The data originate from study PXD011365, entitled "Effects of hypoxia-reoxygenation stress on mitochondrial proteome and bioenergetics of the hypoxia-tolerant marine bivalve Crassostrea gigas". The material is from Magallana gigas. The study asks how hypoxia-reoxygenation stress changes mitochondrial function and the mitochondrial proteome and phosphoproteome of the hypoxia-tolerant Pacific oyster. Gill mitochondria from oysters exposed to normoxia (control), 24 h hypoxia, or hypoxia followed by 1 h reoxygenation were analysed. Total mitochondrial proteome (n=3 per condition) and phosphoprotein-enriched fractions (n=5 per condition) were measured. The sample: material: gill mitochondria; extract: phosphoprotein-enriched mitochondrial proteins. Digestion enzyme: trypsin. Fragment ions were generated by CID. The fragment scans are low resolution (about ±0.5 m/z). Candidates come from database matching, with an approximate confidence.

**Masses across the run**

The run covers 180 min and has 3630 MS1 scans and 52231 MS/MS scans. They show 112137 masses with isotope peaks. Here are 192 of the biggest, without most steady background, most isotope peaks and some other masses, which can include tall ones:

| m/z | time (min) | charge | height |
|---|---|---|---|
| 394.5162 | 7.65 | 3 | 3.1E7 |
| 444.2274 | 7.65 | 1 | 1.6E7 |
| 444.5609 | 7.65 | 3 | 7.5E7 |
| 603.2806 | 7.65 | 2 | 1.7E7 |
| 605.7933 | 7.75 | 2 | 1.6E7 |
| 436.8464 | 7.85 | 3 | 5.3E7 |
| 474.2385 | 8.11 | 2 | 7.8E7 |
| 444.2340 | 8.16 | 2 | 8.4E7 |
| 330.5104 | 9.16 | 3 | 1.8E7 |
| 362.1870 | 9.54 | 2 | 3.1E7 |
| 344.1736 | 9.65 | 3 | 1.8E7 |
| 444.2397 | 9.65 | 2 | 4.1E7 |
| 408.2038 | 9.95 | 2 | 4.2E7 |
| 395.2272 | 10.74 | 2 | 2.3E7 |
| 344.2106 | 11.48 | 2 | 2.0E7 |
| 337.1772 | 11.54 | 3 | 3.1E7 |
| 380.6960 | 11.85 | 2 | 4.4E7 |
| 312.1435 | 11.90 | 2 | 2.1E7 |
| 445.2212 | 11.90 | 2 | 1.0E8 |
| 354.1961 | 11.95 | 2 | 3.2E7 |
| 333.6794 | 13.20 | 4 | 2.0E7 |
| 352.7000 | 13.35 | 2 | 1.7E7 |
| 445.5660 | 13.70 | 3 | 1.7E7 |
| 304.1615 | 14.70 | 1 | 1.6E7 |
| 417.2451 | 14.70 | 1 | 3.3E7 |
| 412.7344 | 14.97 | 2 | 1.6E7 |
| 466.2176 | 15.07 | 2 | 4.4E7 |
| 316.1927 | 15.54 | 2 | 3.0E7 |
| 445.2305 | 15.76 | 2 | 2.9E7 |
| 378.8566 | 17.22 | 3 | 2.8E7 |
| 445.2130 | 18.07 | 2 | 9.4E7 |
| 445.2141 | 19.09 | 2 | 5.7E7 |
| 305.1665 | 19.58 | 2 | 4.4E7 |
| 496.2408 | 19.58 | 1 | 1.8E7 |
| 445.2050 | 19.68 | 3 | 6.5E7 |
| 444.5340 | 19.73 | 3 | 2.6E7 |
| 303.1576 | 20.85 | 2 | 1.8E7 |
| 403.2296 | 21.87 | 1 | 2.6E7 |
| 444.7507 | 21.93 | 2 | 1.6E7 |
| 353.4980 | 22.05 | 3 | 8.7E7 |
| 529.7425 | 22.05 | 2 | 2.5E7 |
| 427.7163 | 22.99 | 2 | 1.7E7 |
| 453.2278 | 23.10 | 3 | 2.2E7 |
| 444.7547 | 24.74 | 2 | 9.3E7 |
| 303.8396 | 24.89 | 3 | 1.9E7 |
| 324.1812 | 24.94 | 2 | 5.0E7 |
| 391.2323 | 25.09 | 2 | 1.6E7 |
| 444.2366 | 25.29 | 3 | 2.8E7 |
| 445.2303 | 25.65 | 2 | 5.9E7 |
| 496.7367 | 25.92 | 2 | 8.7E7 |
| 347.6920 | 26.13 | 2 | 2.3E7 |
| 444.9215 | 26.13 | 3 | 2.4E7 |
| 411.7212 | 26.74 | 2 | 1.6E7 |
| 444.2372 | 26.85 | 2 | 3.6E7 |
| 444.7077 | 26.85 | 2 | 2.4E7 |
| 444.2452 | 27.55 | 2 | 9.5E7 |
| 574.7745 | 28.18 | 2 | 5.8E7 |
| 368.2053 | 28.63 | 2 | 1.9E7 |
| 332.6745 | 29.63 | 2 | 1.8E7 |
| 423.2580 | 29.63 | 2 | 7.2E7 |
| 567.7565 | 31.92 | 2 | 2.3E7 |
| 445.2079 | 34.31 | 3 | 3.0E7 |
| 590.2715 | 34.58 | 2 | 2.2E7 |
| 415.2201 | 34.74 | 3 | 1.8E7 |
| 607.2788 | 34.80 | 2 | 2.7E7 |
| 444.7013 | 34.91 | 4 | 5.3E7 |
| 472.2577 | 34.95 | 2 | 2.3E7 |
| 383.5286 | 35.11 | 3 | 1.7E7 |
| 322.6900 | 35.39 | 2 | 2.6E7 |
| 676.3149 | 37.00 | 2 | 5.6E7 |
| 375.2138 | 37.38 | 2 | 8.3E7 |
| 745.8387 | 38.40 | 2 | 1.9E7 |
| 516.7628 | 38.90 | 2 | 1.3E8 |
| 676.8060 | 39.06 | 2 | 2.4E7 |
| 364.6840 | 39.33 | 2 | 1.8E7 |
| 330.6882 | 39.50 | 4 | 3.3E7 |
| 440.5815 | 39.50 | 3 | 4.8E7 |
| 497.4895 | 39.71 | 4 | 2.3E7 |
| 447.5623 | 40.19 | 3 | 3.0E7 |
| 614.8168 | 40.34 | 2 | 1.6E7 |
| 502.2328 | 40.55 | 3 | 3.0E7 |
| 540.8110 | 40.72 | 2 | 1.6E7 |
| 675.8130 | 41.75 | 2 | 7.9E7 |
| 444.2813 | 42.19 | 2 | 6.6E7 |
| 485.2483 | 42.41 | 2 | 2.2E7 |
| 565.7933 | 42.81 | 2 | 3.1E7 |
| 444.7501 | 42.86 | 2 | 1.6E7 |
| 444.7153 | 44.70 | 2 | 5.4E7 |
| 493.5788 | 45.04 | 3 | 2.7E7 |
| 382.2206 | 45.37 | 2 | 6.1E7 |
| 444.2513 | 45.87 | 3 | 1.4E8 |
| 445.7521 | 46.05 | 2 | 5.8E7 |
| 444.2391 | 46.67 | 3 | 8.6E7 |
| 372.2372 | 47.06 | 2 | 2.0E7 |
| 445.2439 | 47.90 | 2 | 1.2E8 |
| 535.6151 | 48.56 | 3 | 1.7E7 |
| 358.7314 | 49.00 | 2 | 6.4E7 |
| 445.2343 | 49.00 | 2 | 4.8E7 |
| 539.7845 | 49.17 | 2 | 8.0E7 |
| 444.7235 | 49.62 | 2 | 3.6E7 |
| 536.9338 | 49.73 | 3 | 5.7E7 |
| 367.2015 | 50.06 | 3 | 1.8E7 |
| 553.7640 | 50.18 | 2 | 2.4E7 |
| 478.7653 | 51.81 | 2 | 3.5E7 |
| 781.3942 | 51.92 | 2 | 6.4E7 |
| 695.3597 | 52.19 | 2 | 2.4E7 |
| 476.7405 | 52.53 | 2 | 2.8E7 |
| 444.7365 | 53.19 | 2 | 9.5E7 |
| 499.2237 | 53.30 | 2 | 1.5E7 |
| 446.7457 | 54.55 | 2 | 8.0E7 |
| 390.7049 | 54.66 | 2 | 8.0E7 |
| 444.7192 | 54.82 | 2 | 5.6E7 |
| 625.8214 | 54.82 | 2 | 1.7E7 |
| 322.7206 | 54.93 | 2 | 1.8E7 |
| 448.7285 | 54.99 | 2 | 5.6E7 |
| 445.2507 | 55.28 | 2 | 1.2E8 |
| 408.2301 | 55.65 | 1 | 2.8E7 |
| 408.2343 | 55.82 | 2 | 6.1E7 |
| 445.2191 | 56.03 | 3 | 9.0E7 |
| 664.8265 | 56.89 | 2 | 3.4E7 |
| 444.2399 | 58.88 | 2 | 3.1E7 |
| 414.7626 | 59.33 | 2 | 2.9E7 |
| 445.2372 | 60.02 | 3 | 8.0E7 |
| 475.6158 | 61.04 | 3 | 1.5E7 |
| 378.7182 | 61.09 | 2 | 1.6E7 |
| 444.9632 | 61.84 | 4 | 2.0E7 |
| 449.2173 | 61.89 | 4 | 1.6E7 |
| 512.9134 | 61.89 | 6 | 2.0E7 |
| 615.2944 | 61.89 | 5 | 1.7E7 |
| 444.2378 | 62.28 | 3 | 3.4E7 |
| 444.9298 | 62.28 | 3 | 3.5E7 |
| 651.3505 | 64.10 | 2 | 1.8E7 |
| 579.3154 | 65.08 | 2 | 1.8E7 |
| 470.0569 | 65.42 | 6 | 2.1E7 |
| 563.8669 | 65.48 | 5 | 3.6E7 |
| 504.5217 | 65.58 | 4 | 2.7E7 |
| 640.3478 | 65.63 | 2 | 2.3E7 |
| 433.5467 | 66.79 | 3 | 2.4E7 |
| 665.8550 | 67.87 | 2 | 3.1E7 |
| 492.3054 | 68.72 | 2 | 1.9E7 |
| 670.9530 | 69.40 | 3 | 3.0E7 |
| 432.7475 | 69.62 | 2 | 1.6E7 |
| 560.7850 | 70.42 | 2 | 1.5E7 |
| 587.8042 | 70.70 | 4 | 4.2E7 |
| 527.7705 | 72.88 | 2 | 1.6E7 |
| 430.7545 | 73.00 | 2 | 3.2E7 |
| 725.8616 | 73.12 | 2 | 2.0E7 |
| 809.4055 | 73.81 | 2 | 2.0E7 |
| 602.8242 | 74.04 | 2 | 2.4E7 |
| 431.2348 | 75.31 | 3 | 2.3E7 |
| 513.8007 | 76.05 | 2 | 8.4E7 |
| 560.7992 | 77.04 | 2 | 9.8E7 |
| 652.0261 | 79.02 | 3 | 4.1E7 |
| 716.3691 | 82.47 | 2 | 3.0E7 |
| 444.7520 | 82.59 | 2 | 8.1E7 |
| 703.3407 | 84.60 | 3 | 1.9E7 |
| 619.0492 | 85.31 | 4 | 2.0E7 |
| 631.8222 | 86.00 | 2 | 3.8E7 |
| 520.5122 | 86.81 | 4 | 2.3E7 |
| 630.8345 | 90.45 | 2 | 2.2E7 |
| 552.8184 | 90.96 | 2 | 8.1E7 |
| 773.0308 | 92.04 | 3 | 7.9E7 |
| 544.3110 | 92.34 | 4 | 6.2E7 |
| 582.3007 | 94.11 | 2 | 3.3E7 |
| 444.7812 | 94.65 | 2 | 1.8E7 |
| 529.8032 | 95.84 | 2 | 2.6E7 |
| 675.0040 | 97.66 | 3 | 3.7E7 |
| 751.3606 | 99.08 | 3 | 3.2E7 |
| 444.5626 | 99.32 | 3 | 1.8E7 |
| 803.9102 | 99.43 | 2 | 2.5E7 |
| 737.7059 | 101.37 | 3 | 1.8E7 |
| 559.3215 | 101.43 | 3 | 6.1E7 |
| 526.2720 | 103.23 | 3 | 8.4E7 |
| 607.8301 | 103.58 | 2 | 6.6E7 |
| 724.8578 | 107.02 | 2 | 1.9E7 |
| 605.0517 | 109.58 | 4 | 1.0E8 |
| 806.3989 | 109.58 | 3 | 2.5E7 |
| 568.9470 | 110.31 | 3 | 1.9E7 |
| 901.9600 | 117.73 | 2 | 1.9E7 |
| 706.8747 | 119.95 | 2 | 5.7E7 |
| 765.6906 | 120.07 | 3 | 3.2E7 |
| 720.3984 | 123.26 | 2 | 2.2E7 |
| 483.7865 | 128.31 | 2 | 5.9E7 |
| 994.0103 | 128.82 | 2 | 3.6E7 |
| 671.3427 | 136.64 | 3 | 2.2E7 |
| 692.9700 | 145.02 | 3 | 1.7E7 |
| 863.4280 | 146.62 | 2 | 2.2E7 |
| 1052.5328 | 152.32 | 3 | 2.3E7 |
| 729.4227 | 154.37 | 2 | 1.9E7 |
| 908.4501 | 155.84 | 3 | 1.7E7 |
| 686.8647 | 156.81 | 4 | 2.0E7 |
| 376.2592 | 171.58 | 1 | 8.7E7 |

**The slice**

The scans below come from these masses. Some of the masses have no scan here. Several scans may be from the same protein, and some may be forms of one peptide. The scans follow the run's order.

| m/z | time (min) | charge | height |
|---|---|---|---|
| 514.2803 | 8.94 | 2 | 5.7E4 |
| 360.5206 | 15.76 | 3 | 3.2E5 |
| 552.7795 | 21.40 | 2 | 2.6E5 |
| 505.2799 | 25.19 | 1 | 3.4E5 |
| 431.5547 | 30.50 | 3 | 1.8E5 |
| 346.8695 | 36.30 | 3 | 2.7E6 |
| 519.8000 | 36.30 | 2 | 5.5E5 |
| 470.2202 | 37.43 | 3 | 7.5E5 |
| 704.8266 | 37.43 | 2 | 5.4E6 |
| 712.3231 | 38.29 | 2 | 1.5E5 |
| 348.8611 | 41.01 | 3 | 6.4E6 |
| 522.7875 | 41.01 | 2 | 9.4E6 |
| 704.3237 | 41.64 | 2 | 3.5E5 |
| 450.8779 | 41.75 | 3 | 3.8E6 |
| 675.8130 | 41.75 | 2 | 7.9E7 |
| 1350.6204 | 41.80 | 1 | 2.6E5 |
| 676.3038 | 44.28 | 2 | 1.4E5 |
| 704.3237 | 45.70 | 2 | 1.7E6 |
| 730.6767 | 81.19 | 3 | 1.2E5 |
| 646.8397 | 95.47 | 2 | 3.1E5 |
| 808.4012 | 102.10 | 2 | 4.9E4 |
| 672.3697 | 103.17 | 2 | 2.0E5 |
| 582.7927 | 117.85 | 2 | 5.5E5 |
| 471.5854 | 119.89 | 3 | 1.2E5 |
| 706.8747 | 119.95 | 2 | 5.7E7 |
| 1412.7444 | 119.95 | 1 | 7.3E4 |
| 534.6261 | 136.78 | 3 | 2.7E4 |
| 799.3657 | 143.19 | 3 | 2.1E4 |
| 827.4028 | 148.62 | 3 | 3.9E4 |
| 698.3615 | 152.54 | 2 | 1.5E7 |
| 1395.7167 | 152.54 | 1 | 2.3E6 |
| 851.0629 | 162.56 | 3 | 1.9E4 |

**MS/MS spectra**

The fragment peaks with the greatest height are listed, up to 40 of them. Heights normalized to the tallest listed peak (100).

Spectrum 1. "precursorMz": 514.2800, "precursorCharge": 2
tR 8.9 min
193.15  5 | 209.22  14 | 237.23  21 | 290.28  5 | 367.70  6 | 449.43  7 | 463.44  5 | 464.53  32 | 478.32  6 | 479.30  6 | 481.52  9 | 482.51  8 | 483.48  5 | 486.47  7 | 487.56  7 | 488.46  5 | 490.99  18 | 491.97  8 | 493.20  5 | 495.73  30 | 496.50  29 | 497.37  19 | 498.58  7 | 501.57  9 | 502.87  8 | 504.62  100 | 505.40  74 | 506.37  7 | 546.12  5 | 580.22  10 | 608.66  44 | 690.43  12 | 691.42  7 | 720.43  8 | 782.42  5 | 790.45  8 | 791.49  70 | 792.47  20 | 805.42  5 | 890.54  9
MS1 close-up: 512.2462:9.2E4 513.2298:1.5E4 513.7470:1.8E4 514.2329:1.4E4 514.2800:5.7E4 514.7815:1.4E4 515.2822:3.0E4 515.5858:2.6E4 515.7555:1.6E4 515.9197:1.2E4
Rank 1: HVATSLSQGK - 90%
From: Tripartite motif-containing protein 56 (CGI_10027034, K1QI86, Magallana gigas)
Fragment matches: 791.49 y8, 237.23 b2, 792.47 y8 iso1, 209.22 a2, 890.54 y9, 720.43 y7, 479.30 b5-17, 478.32 b5-18, 290.28 b3-18

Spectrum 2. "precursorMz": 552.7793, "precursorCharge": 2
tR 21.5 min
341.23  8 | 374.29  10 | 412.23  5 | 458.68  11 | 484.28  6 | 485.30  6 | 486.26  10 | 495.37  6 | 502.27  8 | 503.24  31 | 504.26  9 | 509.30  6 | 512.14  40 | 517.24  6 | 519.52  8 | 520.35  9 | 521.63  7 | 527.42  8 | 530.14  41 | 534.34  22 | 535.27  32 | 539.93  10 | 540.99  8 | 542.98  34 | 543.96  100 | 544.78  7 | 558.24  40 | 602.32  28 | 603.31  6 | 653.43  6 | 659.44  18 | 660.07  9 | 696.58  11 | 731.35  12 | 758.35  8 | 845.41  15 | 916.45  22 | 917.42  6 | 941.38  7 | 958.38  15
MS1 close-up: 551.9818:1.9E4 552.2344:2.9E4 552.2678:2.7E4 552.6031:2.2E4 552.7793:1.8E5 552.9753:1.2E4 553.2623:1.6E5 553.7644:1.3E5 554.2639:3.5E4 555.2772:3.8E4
Rank 1: STANEVEQVK - 99%
From: Protein disulfide-isomerase (A0A8W8IB15, Magallana gigas)
Fragment matches: 543.96 precursor-18^2, 503.24 y4, 602.32 y5, 916.45 y8, 845.41 y7, 958.38 b9, 731.35 y6, 458.68 y8^2, 486.26 y4-17 or b5-17, 374.29 y3 or b4, 504.26 y4 iso1, 941.38 b9-17, 917.42 y8 iso1, 603.31 y5 iso1, 509.30 y9^2

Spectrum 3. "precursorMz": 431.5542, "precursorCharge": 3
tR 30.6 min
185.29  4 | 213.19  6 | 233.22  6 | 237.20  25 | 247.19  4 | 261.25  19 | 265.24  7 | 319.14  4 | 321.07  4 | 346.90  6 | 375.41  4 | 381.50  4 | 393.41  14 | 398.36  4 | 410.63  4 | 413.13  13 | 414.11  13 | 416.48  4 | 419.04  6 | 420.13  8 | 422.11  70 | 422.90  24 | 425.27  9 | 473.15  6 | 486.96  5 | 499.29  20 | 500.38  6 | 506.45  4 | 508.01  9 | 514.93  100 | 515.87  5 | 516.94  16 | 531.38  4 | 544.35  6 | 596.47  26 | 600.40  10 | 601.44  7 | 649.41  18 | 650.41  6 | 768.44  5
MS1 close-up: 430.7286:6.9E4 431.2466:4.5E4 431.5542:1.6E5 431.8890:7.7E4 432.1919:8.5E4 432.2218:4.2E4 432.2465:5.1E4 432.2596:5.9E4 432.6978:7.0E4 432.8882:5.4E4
Rank 1: TYNELKAPDNK - 99%
From: UTP--glucose-1-phosphate uridylyltransferase (A0A8W8ICT5, Magallana gigas)
Fragment matches: 514.93 y9^2, 596.47 y10^2, 237.20 a2 or y4^2, 261.25 y2, 516.94 b9^2, 393.41 y7^2, 265.24 b2, 473.15 y4, 544.35 y5, 247.19 b2-18, 375.41 b6^2

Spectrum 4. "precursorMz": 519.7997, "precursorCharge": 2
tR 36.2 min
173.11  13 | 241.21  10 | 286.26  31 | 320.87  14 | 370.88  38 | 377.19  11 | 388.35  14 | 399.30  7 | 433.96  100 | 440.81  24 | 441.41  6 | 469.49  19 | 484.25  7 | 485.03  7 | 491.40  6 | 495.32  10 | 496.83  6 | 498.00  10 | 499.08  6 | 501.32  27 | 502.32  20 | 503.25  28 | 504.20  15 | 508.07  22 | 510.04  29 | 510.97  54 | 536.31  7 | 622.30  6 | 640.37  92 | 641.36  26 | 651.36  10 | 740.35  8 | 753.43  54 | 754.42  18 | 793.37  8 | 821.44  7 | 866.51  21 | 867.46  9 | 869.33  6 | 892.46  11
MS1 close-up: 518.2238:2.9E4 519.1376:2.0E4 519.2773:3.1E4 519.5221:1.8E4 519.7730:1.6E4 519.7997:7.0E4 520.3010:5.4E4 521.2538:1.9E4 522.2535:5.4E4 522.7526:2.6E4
Rank 1: TALIHDGLAK - 99%
From: 40S ribosomal protein S12 (CGI_10028202, K1R8C6, Magallana gigas)
Fragment matches: 433.96 y8^2, 640.37 y6, 753.43 y7, 510.97 precursor-18^2, 286.26 b3, 503.25 y5, 641.36 y6 iso1, 866.51 y8, 469.49 y9^2, 754.42 y7 iso1, 320.87 y6^2, 388.35 y4, 173.11 b2, 377.19 y7^2, 892.46 b9, 651.36 b6, 867.46 y8 iso1, 793.37 a8, 399.30 b4, 821.44 b8, 536.31 b5, 622.30 y6-18

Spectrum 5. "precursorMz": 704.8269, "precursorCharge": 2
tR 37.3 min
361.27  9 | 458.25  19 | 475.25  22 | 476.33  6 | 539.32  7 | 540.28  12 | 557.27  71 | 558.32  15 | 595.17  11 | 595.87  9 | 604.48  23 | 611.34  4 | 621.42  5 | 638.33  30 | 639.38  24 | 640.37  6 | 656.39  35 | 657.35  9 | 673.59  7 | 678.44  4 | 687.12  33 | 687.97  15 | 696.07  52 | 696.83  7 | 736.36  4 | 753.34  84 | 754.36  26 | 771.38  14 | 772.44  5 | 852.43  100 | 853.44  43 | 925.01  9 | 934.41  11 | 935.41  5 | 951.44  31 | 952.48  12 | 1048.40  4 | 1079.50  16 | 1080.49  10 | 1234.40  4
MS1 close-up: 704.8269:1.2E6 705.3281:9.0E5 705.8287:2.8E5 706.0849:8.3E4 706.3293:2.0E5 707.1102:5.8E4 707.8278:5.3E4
Rank 1: (cam)-GSQQVVDYNGER - 70%
From: Protein disulfide-isomerase (A0A8W8IB15, Magallana gigas), if the peptide is right
Fragment matches: 852.43 y7, 753.34 y6, 557.27 b5, 696.07 precursor-18^2, 853.44 y7 iso1, 656.39 b6, 951.44 y8, 638.33 y5, 604.48 y10^2, 475.25 y4, 458.25 b4, 1079.50 y9, 558.32 b5 iso1, 771.38 b7, 540.28 b5-17, 952.48 y8 iso1, 934.41 b8, 1080.49 y9 iso1, 361.27 y3, 657.35 b6 iso1, 539.32 b5-18, 621.42 y5-17, 772.44 b7 iso1, 935.41 b8 iso1, 1048.40 b9, 736.36 y6-17

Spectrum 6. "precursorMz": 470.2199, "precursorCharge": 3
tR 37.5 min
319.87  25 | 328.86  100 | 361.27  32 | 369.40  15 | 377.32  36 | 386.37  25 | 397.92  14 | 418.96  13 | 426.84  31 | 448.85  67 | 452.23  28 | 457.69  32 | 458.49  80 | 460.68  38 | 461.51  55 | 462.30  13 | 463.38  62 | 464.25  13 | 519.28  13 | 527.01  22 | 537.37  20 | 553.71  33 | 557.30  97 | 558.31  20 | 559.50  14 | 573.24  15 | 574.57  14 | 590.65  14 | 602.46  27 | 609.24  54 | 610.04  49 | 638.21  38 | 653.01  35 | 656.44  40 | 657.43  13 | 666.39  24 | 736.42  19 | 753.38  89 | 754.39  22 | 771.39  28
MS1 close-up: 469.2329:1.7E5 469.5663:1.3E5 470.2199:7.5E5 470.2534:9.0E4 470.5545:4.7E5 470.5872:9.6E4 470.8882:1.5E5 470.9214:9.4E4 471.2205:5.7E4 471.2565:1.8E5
Rank 1: (cam)-GSQQVVDYNGER - 35%
From: Protein disulfide-isomerase (A0A8W8IB15, Magallana gigas), if the peptide is right
Fragment matches: 328.86 b6^2, 557.30 b5, 753.38 y6, 656.44 b6, 638.21 y5, 377.32 y6^2, 553.71 b10^2, 361.27 y3, 426.84 y7^2, 771.39 b7, 386.37 b7^2, 319.87 y5^2 or b6-18^2, 754.39 y6 iso1, 558.31 b5 iso1, 657.43 b6 iso1

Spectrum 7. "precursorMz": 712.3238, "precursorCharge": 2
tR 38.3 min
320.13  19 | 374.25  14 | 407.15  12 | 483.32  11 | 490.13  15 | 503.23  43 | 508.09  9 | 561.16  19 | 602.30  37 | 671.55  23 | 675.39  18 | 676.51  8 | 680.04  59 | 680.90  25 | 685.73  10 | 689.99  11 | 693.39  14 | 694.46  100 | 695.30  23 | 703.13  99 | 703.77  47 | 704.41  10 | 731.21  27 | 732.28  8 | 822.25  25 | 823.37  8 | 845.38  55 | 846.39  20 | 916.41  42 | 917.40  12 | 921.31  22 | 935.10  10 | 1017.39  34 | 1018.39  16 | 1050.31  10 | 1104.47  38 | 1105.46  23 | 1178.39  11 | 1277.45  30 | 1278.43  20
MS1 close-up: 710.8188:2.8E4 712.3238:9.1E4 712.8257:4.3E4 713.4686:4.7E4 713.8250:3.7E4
Against scan 2, this peptide measures about 319.09 Da heavier. The peaks in common include that scan's y4, y5, y6, y7 and y8. Shifted by that mass: scan 2's b9 to 1277.45 (b11 here).
Rank 1: (cam)-M(ox)DSTANEVEQVK - 70%
From: Protein disulfide-isomerase (A0A8W8IB15, Magallana gigas), if the peptide is right
Fragment matches: 703.13 precursor-18^2, 845.38 y7, 503.23 y4, 916.41 y8, 1104.47 y10, 602.30 y5, 1017.39 y9, 1277.45 b11, 731.21 y6, 822.25 b7, 1105.46 y10 iso1, 921.31 b8, 846.39 y7 iso1, 1278.43 b11 iso1, 561.16 b5-18, 320.13 b2, 1018.39 y9 iso1, 490.13 b4-18, 374.25 y3, 407.15 b3, 917.40 y8 iso1, 1178.39 b10, 1050.31 b9, 508.09 b4, 823.37 b7 iso1, 732.28 y6 iso1

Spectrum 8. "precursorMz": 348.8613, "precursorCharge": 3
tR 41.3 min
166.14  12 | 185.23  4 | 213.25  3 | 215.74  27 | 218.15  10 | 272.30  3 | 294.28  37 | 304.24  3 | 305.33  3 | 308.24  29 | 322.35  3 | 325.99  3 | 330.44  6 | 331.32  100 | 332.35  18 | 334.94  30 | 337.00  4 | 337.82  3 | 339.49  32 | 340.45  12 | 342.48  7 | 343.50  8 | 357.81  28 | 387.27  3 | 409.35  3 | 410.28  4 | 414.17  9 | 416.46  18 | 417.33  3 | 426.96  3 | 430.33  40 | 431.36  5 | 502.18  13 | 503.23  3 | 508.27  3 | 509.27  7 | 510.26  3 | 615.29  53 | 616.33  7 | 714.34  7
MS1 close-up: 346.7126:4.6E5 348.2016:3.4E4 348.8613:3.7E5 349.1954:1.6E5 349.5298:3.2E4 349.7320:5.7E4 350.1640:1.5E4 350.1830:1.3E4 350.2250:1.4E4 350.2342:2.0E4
Rank 1: DRDDLVIAK - 99%
From: Protein disulfide-isomerase (A0A8W8IB15, Magallana gigas)
Fragment matches: 331.32 y3, 615.29 b5, 430.33 y4, 308.24 b5^2, 357.81 b6^2, 215.74 y4^2, 502.18 b4, 166.14 y3^2, 218.15 y2, 414.17 b7^2, 616.33 b5 iso1, 714.34 b6, 431.36 y4 iso1, 503.23 b4 iso1

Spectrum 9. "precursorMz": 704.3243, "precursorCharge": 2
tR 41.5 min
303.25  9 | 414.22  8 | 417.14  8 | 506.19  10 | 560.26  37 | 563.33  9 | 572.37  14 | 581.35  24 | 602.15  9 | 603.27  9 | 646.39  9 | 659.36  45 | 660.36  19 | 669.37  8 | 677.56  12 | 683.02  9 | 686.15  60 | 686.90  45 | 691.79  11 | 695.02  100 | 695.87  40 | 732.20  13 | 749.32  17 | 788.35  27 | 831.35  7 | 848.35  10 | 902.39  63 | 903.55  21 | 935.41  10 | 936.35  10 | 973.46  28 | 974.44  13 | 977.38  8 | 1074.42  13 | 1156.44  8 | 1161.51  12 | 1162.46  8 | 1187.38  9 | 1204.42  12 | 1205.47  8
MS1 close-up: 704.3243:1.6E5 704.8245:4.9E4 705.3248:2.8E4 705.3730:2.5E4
Rank 1: none found

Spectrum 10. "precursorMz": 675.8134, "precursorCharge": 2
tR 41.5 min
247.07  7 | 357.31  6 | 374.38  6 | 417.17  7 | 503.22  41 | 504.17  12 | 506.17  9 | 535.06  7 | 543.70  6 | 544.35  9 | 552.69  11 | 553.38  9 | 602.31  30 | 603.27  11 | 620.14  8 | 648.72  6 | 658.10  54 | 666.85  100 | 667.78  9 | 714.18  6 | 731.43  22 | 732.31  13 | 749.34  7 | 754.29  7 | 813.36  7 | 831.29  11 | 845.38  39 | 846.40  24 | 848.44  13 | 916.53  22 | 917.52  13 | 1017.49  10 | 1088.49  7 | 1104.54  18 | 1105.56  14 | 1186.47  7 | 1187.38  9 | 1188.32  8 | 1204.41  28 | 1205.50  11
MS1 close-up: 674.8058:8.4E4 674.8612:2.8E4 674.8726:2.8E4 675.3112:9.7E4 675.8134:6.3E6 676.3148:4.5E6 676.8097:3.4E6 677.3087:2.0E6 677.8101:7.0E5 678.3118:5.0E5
Compared with scan 2, this peptide measures about 246.07 Da heavier. The peaks in common include scan 2's y4, y5, y6, y7 and y8. Shifted by that mass: scan 2's b9 to 1204.41 (b11 here).
Rank 1: MDSTANEVEQVK - 99%
From: Protein disulfide-isomerase (A0A8W8IB15, Magallana gigas)
Fragment matches: 666.85 precursor-18^2, 503.22 y4, 845.38 y7, 602.31 y5, 1204.41 b11, 846.40 y7 iso1, 916.53 y8, 731.43 y6, 1104.54 y10, 1105.56 y10 iso1, 848.44 b8, 917.52 y8 iso1, 504.17 y4 iso1, 1205.50 b11 iso1, 552.69 y10^2, 603.27 y5 iso1, 831.29 b8-17, 1017.49 y9, 1187.38 b11-17, 506.17 b5, 1188.32 b11-17 iso1, 620.14 b6, 1186.47 b11-18, 749.34 b7, 1088.49 b10-17, 247.07 b2, 417.17 b4-18, 374.38 y3, 543.70 y10-18^2

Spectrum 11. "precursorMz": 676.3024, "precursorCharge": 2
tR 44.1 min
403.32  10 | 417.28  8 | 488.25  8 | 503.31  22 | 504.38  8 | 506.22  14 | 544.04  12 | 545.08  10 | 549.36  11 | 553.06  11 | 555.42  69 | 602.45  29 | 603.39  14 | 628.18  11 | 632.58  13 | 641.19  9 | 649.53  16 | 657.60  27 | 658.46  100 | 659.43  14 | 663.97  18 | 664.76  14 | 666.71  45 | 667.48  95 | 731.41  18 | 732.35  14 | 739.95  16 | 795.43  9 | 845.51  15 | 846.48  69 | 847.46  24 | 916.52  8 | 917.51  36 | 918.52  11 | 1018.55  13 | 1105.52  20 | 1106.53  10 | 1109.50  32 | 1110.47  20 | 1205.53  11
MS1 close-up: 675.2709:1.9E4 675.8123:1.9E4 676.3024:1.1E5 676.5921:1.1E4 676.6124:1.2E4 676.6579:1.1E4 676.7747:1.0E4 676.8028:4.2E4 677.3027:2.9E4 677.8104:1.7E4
Against scan 10, this peptide measures about 0.98 Da heavier. Recurring here: scan 10's b5, y4, y5 and y6.
Rank 1: MDSTAN(deam)EVEQVK - 90%; else MDSTANEVEQ(deam)VK - 5%
From: Protein disulfide-isomerase (A0A8W8IB15, Magallana gigas)
Fragment matches, taking the likeliest candidate: 667.48 precursor-18^2, 846.48 y7, 917.51 y8, 602.45 y5, 847.46 y7 iso1, 503.31 y4, 1105.52 y10, 731.41 y6, 506.22 b5, 603.39 y5 iso1, 1018.55 y9, 1205.53 b11, 918.52 y8 iso1, 488.25 b5-18, 504.38 y4 iso1

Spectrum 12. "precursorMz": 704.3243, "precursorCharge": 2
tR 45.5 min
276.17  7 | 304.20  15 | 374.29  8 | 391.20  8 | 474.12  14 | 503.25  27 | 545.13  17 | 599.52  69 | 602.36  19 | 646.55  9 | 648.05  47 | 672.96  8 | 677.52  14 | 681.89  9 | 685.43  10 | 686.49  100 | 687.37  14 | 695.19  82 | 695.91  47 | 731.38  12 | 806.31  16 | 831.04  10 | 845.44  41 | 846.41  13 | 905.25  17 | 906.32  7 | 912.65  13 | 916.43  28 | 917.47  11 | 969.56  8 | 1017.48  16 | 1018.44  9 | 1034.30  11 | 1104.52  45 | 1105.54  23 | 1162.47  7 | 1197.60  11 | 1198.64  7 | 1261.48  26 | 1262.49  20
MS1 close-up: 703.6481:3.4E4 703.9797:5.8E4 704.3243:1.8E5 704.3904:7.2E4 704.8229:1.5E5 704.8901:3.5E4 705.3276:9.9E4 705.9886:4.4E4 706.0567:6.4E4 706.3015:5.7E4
Relative to scan 10, the neutral mass is about 57.02 Da heavier. Recurring here: that scan's y3, y4, y5, y6, y7, y8, y9 and y10. Moved by the same mass: scan 10's b2 to 304.20, b7 to 806.31, b8 to 905.25, b11 to 1261.48.
Rank 1: (cam)-MDSTANEVEQVK - 70%
From: Protein disulfide-isomerase (A0A8W8IB15, Magallana gigas), if the peptide is right
Fragment matches: 695.19 precursor-18^2, 1104.52 y10, 845.44 y7, 916.43 y8, 503.25 y4, 1261.48 b11, 1105.54 y10 iso1, 1262.49 b11 iso1, 602.36 y5, 905.25 b8, 545.13 b5-18, 1017.48 y9, 806.31 b7, 304.20 b2, 474.12 b4-18, 846.41 y7 iso1, 731.38 y6, 1034.30 b9, 917.47 y8 iso1, 1018.44 y9 iso1, 374.29 y3, 391.20 b3, 906.32 b8 iso1, 276.17 a2, 1162.47 b10

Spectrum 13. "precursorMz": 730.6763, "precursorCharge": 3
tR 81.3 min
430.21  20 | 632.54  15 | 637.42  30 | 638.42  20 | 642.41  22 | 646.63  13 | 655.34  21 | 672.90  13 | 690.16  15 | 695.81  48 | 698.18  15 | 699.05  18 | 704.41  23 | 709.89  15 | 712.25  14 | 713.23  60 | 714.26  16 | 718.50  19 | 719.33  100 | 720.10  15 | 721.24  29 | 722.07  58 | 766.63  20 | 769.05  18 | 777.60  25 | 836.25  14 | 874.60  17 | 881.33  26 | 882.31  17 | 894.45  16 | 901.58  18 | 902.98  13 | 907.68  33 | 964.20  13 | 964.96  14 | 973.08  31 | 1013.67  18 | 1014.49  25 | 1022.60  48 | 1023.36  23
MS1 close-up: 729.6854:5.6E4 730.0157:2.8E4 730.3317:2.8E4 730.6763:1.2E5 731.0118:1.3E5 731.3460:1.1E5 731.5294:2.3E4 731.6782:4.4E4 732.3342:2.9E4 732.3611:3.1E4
Rank 1: QAHLC(cam)ILANNC(pam)DEPMYVK - 35%
From: 40S ribosomal protein S12 (CGI_10028202, K1R8C6, Magallana gigas), if the peptide is right
Fragment matches: 713.23 b12^2, 1022.60 b17^2, 907.68 b8, 973.08 b16^2, 637.42 y5, 881.33 y7, 777.60 b13^2, 642.41 y10^2, 655.34 b11^2, 766.63 y6, 1013.67 b17-18^2, 882.31 y7 iso1, 964.20 b16-18^2, 646.63 b11-18^2

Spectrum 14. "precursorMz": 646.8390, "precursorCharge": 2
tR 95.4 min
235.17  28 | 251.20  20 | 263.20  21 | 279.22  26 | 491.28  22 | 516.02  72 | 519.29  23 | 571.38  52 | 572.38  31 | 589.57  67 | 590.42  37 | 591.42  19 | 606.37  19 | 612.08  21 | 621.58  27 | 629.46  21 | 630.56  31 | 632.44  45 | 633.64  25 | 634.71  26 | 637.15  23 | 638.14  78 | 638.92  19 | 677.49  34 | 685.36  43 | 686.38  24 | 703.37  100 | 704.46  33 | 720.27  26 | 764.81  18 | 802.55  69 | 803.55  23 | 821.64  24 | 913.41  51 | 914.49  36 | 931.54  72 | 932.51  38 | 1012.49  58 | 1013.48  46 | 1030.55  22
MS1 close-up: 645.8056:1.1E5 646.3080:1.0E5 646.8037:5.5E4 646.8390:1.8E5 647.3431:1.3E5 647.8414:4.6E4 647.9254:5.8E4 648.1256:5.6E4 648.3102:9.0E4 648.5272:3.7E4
Rank 1: N(deam)FVEVALDEKK - 95%
From: Protein disulfide-isomerase (A0A8W8IB15, Magallana gigas)
Fragment matches: 703.37 y6, 638.14 precursor-18^2, 516.02 y9^2, 931.54 y8, 802.55 y7, 589.57 y10^2, 632.44 y5, 932.51 y8 iso1, 704.46 y6 iso1, 235.17 a2, 633.64 y5 iso1, 519.29 y4, 803.55 y7 iso1, 491.28 b4, 1030.55 y9, 263.20 b2

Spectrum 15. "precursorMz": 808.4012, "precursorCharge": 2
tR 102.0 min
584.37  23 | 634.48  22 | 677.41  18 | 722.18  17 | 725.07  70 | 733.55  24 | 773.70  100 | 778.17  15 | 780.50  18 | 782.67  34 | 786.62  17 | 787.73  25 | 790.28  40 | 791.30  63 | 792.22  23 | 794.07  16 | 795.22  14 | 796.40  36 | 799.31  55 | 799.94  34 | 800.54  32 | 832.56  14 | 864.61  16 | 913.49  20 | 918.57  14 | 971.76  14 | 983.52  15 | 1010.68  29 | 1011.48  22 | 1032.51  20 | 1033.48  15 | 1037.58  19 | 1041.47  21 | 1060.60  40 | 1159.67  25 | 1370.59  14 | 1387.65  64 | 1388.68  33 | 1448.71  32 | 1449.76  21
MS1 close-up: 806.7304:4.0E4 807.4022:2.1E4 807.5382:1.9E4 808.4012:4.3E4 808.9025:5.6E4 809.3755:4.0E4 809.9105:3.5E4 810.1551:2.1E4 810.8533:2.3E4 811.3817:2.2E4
Rank 1: LQSLNTFNNPEEPI - 90%
From: Ig-like domain-containing protein (A0A8W8LB20, Magallana gigas)
Fragment matches: 1387.65 b12, 799.31 precursor-18^2, 1060.60 y9, 1388.68 b12 iso1, 584.37 y5, 1032.51 b9, 1033.48 b9 iso1, 1370.59 b12-17, 918.57 b8

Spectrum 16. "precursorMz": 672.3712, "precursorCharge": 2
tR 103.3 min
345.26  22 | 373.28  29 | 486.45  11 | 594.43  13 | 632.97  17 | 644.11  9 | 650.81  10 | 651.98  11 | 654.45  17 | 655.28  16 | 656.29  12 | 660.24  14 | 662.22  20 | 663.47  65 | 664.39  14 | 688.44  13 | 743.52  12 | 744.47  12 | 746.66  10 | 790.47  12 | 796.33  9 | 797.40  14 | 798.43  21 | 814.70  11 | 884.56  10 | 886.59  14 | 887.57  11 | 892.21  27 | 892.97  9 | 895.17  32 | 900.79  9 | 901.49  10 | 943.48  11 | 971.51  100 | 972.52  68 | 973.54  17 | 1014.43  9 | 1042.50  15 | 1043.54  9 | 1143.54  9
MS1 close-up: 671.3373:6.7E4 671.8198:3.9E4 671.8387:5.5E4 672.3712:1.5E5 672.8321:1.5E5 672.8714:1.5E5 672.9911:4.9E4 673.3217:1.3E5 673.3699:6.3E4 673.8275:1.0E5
Rank 1: GPFAPSVSPFPLK - 90%
From: Failed axon connections-like protein (A0A8W8J1F0, Magallana gigas)
Fragment matches: 971.51 y9, 972.52 y9 iso1, 663.47 precursor-18^2, 373.28 b4, 1042.50 y10, 688.44 y6, 743.52 b8, 486.45 y9^2 or y4-18, 644.11 y12^2, 1043.54 y10 iso1

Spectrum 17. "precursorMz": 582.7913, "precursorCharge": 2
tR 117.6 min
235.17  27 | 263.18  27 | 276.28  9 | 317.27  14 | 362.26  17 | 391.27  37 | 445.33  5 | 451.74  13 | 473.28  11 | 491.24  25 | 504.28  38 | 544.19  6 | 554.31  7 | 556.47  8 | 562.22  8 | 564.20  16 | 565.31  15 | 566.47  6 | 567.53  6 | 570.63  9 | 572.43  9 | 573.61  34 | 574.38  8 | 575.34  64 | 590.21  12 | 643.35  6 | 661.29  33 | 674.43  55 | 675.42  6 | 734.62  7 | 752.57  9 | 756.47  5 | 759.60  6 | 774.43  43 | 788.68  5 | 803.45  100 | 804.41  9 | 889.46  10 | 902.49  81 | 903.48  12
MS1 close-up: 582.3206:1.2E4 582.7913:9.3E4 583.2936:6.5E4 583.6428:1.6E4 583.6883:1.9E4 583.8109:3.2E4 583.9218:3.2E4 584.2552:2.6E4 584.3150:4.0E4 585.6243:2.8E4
Compared with scan 14, this peptide measures about 128.10 Da lighter. Shared peaks include that scan's b2 and b4. Moved by the same mass: that scan's y4 to 391.27 (y3 here), y5 to 504.28 (y4 here), y6 to 575.34 (y5 here), y7 to 674.43 (y6 here), y8 to 803.45 (y7 here).
Rank 1: N(deam)FVEVALDEK - 98%
From: Protein disulfide-isomerase (A0A8W8IB15, Magallana gigas)
Fragment matches: 803.45 y7, 902.49 y8, 575.34 y5, 674.43 y6, 774.43 b7, 504.28 y4, 391.27 y3, 573.61 precursor-18^2, 661.29 b6, 235.17 a2, 263.18 b2, 491.24 b4, 362.26 b3, 451.74 y8^2, 590.21 b5, 903.48 y8 iso1, 473.28 b4-18, 889.46 b8, 804.41 y7 iso1, 276.28 y2, 562.22 a5, 643.35 b6-18, 675.42 y6 iso1, 756.47 b7-18

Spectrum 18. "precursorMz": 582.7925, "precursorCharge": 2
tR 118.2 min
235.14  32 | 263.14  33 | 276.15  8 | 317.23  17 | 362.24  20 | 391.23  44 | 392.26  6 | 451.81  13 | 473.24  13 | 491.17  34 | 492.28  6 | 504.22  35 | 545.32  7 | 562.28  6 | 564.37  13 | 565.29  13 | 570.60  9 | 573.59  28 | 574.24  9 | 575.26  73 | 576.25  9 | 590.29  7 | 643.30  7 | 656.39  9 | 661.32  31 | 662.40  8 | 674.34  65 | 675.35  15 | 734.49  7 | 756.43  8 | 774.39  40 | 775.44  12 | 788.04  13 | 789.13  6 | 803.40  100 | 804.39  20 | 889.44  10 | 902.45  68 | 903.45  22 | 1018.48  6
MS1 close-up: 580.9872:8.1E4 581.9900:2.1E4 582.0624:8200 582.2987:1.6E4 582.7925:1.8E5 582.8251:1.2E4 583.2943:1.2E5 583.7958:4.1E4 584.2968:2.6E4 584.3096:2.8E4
The same precursor as scan 17. Shared peaks include scan 17's y2, y3, y4, y5, y6, y7, y8 and y8^2.
Rank 1: N(deam)FVEVALDEK - 98%
From: Protein disulfide-isomerase (A0A8W8IB15, Magallana gigas)
Fragment matches: 803.40 y7, 575.26 y5, 902.45 y8, 674.34 y6, 391.23 y3, 774.39 b7, 504.22 y4, 491.17 b4, 263.14 b2, 235.14 a2, 661.32 b6, 573.59 precursor-18^2, 903.45 y8 iso1, 362.24 b3, 804.39 y7 iso1, 675.35 y6 iso1, 473.24 b4-18, 451.81 y8^2, 775.44 b7 iso1, 889.44 b8, 576.25 y5 iso1, 656.39 y6-18, 756.43 b7-18, 276.15 y2, 662.40 b6 iso1, 590.29 b5, 643.30 b6-18, 1018.48 b9, 392.26 y3 iso1, 492.28 b4 iso1, 562.28 a5

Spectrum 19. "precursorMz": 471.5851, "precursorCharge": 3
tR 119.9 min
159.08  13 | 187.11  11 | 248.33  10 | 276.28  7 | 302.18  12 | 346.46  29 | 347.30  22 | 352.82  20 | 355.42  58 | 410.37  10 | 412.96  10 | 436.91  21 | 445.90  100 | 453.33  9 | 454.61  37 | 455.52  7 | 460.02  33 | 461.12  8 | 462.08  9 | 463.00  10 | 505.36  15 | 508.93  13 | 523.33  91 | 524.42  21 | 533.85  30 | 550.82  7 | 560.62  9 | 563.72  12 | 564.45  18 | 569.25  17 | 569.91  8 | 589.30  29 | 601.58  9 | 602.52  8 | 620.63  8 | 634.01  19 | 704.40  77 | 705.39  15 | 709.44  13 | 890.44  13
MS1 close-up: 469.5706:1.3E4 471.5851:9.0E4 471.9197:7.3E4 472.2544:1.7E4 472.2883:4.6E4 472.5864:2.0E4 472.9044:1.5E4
Rank 1: QLAPIWDELAEK - 99%
From: Protein disulfide-isomerase (A0A8W8IB15, Magallana gigas)
Fragment matches: 445.90 y7^2, 523.33 b5, 704.40 y6, 355.42 b6^2, 533.85 b9^2, 589.30 y5, 346.46 b6-18^2, 436.91 y7-18^2, 524.42 b5 iso1, 352.82 y6^2, 634.01 b11^2 or y11-18^2, 569.25 b10^2, 505.36 b5-18, 705.39 y6 iso1, 890.44 y7, 709.44 b6, 159.08 W immonium, 410.37 b4, 412.96 b7^2, 550.82 y9^2, 276.28 y2

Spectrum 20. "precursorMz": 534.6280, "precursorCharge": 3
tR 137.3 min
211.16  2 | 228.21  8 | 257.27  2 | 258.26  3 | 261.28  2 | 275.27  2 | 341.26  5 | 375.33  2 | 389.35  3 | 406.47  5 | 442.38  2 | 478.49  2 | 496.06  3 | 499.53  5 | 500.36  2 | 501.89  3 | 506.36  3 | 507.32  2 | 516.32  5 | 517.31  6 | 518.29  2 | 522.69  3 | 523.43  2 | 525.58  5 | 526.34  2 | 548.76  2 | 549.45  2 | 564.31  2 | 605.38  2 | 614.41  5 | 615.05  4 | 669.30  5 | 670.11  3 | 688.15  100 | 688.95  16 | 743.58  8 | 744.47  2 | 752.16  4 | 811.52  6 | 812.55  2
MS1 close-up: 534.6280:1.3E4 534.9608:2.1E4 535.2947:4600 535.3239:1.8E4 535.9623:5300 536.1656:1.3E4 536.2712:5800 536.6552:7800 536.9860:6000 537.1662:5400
Rank 1: VQFMVWPAVFLHK - 99%
From: a variant or close relative of Mitochondria-eating protein (A0A8W8KW81, Magallana gigas)
Fragment matches: 688.15 y11^2, 743.58 y12-17^2, 228.21 b2, 811.52 y7, 406.47 y7^2, 614.41 y10^2, 499.53 y8^2, 752.16 y12^2, 506.36 b4, 812.55 y7 iso1, 211.16 b2-17, 605.38 b5

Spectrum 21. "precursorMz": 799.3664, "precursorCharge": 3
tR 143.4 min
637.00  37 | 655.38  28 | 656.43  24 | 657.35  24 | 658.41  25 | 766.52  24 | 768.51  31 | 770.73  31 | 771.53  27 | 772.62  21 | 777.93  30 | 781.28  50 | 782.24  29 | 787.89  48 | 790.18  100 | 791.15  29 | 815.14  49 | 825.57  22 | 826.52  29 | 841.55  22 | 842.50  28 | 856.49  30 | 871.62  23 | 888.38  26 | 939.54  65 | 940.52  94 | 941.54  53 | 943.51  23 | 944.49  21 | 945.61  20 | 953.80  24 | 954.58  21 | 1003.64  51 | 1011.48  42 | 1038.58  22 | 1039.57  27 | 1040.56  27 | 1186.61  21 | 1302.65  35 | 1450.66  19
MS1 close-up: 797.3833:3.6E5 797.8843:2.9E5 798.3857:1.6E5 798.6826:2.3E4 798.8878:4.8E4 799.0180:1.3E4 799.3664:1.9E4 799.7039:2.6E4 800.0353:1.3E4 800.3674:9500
Rank 1: VAGEGLQN(deam)GMANEINEFMVDTR - 35%; else VAGEGLQNGMAN(deam)EINEFMVDTR - 15%
From: Filamin-C (CGI_10003521, K1PW06, Magallana gigas), if the peptide is right
Fragment matches, taking the likeliest candidate: 940.52 b10-18, 941.54 b10-18 iso1, 1003.64 b19^2, 815.14 b16^2, 1011.48 y8, 637.00 b13^2, 768.51 y6, 655.38 b7, 888.38 b17^2, 953.80 b18^2, 871.62 y15^2

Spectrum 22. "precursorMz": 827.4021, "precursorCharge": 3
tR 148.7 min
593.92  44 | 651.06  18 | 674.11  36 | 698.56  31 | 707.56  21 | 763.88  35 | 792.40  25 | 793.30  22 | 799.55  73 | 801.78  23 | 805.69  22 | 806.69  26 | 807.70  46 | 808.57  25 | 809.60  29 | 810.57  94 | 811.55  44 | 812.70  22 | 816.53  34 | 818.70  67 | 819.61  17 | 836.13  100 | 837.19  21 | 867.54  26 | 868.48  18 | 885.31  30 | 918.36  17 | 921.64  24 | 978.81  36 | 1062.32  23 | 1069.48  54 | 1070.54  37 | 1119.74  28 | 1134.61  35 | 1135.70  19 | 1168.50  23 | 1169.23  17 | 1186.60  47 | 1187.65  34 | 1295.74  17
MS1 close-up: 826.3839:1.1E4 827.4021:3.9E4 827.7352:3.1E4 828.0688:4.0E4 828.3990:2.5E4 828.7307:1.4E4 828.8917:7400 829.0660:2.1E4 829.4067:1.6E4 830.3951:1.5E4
Rank 1: AIGALVDAVGPGLC(cam)PDWEDWNPK - 90%
From: Filamin-C (CGI_10003521, K1PW06, Magallana gigas)
Fragment matches: 836.13 y14^2, 810.57 b9, 1186.60 y9, 807.70 y13^2, 593.92 y9^2, 811.55 b9 iso1, 978.81 y17^2, 674.11 y10^2, 1134.61 b13, 1187.65 y9 iso1, 885.31 y15^2, 867.54 b10, 792.40 b9-18, 1062.32 b20^2, 1168.50 y9-18, 1135.70 b13 iso1, 868.48 b10 iso1

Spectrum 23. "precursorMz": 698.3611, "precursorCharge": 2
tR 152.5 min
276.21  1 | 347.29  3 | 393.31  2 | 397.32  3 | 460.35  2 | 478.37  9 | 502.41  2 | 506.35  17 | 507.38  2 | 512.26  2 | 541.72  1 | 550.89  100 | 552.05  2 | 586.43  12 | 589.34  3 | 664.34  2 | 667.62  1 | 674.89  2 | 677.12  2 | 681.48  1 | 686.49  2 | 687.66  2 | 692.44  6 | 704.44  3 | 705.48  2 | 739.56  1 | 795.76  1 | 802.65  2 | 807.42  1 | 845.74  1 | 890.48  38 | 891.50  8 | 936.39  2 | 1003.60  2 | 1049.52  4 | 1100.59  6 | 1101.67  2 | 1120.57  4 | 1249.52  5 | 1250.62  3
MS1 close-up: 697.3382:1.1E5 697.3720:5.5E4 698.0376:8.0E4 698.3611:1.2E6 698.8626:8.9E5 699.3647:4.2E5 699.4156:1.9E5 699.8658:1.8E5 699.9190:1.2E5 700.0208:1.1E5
Against scan 19, this peptide measures about 17.03 Da lighter. Shared peaks include scan 19's y2, y5, y6, y7 and y9^2. Shifted by that mass: scan 19's b4 to 393.31, b5 to 506.35, b6 to 692.44.
Rank 1: (pyro)-QLAPIWDELAEK - 99%
From: Protein disulfide-isomerase (A0A8W8IB15, Magallana gigas)
Fragment matches: 550.89 y9^2, 890.48 y7, 506.35 b5, 586.43 y10^2, 478.37 a5, 891.50 y7 iso1, 692.44 b6, 1100.59 y9, 1249.52 b11, 1120.57 b10, 1049.52 b9, 704.44 y6, 589.34 y5, 347.29 y3, 1250.62 b11 iso1, 393.31 b4, 460.35 y4, 705.48 y6 iso1, 1101.67 y9 iso1, 507.38 b5 iso1, 276.21 y2, 807.42 b7

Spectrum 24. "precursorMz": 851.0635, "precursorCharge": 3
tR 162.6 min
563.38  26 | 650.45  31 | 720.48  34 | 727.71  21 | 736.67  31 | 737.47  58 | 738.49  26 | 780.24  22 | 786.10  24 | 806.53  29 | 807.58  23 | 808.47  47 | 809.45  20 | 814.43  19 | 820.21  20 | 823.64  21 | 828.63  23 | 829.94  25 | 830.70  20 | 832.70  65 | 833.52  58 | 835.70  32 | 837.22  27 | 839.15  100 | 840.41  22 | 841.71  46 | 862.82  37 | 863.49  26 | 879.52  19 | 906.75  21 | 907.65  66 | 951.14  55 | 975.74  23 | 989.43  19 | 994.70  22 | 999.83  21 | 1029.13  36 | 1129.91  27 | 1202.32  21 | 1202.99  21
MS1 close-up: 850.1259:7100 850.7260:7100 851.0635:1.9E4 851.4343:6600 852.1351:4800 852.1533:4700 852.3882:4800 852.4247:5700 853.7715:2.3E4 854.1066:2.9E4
Rank 1: unknown

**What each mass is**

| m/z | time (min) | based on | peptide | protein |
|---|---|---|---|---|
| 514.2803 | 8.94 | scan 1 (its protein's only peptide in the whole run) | HVATSLSQGK | Tripartite motif-containing protein 56 (K1QI86) (rests on one peptide) |
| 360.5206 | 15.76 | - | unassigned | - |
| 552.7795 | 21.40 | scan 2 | STANEVEQVK | Protein disulfide-isomerase (A0A8W8IB15) |
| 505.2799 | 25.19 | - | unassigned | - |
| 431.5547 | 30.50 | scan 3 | TYNELKAPDNK | UTP--glucose-1-phosphate uridylyltransferase (A0A8W8ICT5) |
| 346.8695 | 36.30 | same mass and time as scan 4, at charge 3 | TALIHDGLAK | 40S ribosomal protein S12 (K1R8C6) |
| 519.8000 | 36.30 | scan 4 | TALIHDGLAK | 40S ribosomal protein S12 (K1R8C6) |
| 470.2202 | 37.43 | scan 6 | (cam)-GSQQVVDYNGER (only a guess) | Protein disulfide-isomerase (A0A8W8IB15), if the peptide is right |
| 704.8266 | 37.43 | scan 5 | (cam)-GSQQVVDYNGER (uncertain) | Protein disulfide-isomerase (A0A8W8IB15), if the peptide is right |
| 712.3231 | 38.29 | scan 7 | (cam)-M(ox)DSTANEVEQVK (uncertain) | Protein disulfide-isomerase (A0A8W8IB15), if the peptide is right |
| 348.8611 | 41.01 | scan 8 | DRDDLVIAK | Protein disulfide-isomerase (A0A8W8IB15) |
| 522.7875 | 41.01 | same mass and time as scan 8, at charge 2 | DRDDLVIAK | Protein disulfide-isomerase (A0A8W8IB15) |
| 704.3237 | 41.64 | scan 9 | unassigned | - |
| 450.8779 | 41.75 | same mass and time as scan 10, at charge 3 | MDSTANEVEQVK | Protein disulfide-isomerase (A0A8W8IB15) |
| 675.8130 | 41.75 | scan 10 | MDSTANEVEQVK | Protein disulfide-isomerase (A0A8W8IB15) |
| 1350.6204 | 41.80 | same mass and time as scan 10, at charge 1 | MDSTANEVEQVK | Protein disulfide-isomerase (A0A8W8IB15) |
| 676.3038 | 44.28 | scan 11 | MDSTAN(deam)EVEQVK (site uncertain) | Protein disulfide-isomerase (A0A8W8IB15) |
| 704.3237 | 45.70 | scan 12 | (cam)-MDSTANEVEQVK (uncertain) | Protein disulfide-isomerase (A0A8W8IB15), if the peptide is right |
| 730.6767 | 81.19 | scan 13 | QAHLC(cam)ILANNC(pam)DEPMYVK (only a guess) | 40S ribosomal protein S12 (K1R8C6), if the peptide is right |
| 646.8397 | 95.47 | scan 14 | N(deam)FVEVALDEKK | Protein disulfide-isomerase (A0A8W8IB15) |
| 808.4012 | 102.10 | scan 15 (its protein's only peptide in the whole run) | LQSLNTFNNPEEPI | Ig-like domain-containing protein (A0A8W8LB20) (rests on one peptide) |
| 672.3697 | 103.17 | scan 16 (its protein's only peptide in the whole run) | GPFAPSVSPFPLK | Failed axon connections-like protein (A0A8W8J1F0) (rests on one peptide) |
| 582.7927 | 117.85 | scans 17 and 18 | N(deam)FVEVALDEK | Protein disulfide-isomerase (A0A8W8IB15) |
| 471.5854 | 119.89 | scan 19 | QLAPIWDELAEK | Protein disulfide-isomerase (A0A8W8IB15) |
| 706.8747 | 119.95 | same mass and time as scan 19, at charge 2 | QLAPIWDELAEK | Protein disulfide-isomerase (A0A8W8IB15) |
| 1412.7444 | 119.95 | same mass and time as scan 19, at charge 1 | QLAPIWDELAEK | Protein disulfide-isomerase (A0A8W8IB15) |
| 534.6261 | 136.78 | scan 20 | VQFMVWPAVFLHK | a variant or close relative of Mitochondria-eating protein (A0A8W8KW81) |
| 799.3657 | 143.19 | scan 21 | VAGEGLQN(deam)GMANEINEFMVDTR (only a guess) | Filamin-C (K1PW06), if the peptide is right |
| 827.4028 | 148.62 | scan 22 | AIGALVDAVGPGLC(cam)PDWEDWNPK | Filamin-C (K1PW06) |
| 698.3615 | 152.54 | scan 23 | (pyro)-QLAPIWDELAEK | Protein disulfide-isomerase (A0A8W8IB15) |
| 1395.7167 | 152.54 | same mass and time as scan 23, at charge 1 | (pyro)-QLAPIWDELAEK | Protein disulfide-isomerase (A0A8W8IB15) |
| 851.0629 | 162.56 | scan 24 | unassigned | - |

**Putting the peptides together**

- Scans 2, 8, 10, 11, 14, 17, 18, 19 and 23: 6 peptides of Protein disulfide-isomerase (A0A8W8IB15, Magallana gigas). These scans cover residues 371-381, 397-408 and 411-431 of its 495 residues. Scans 5, 6, 7 and 12 may belong here too.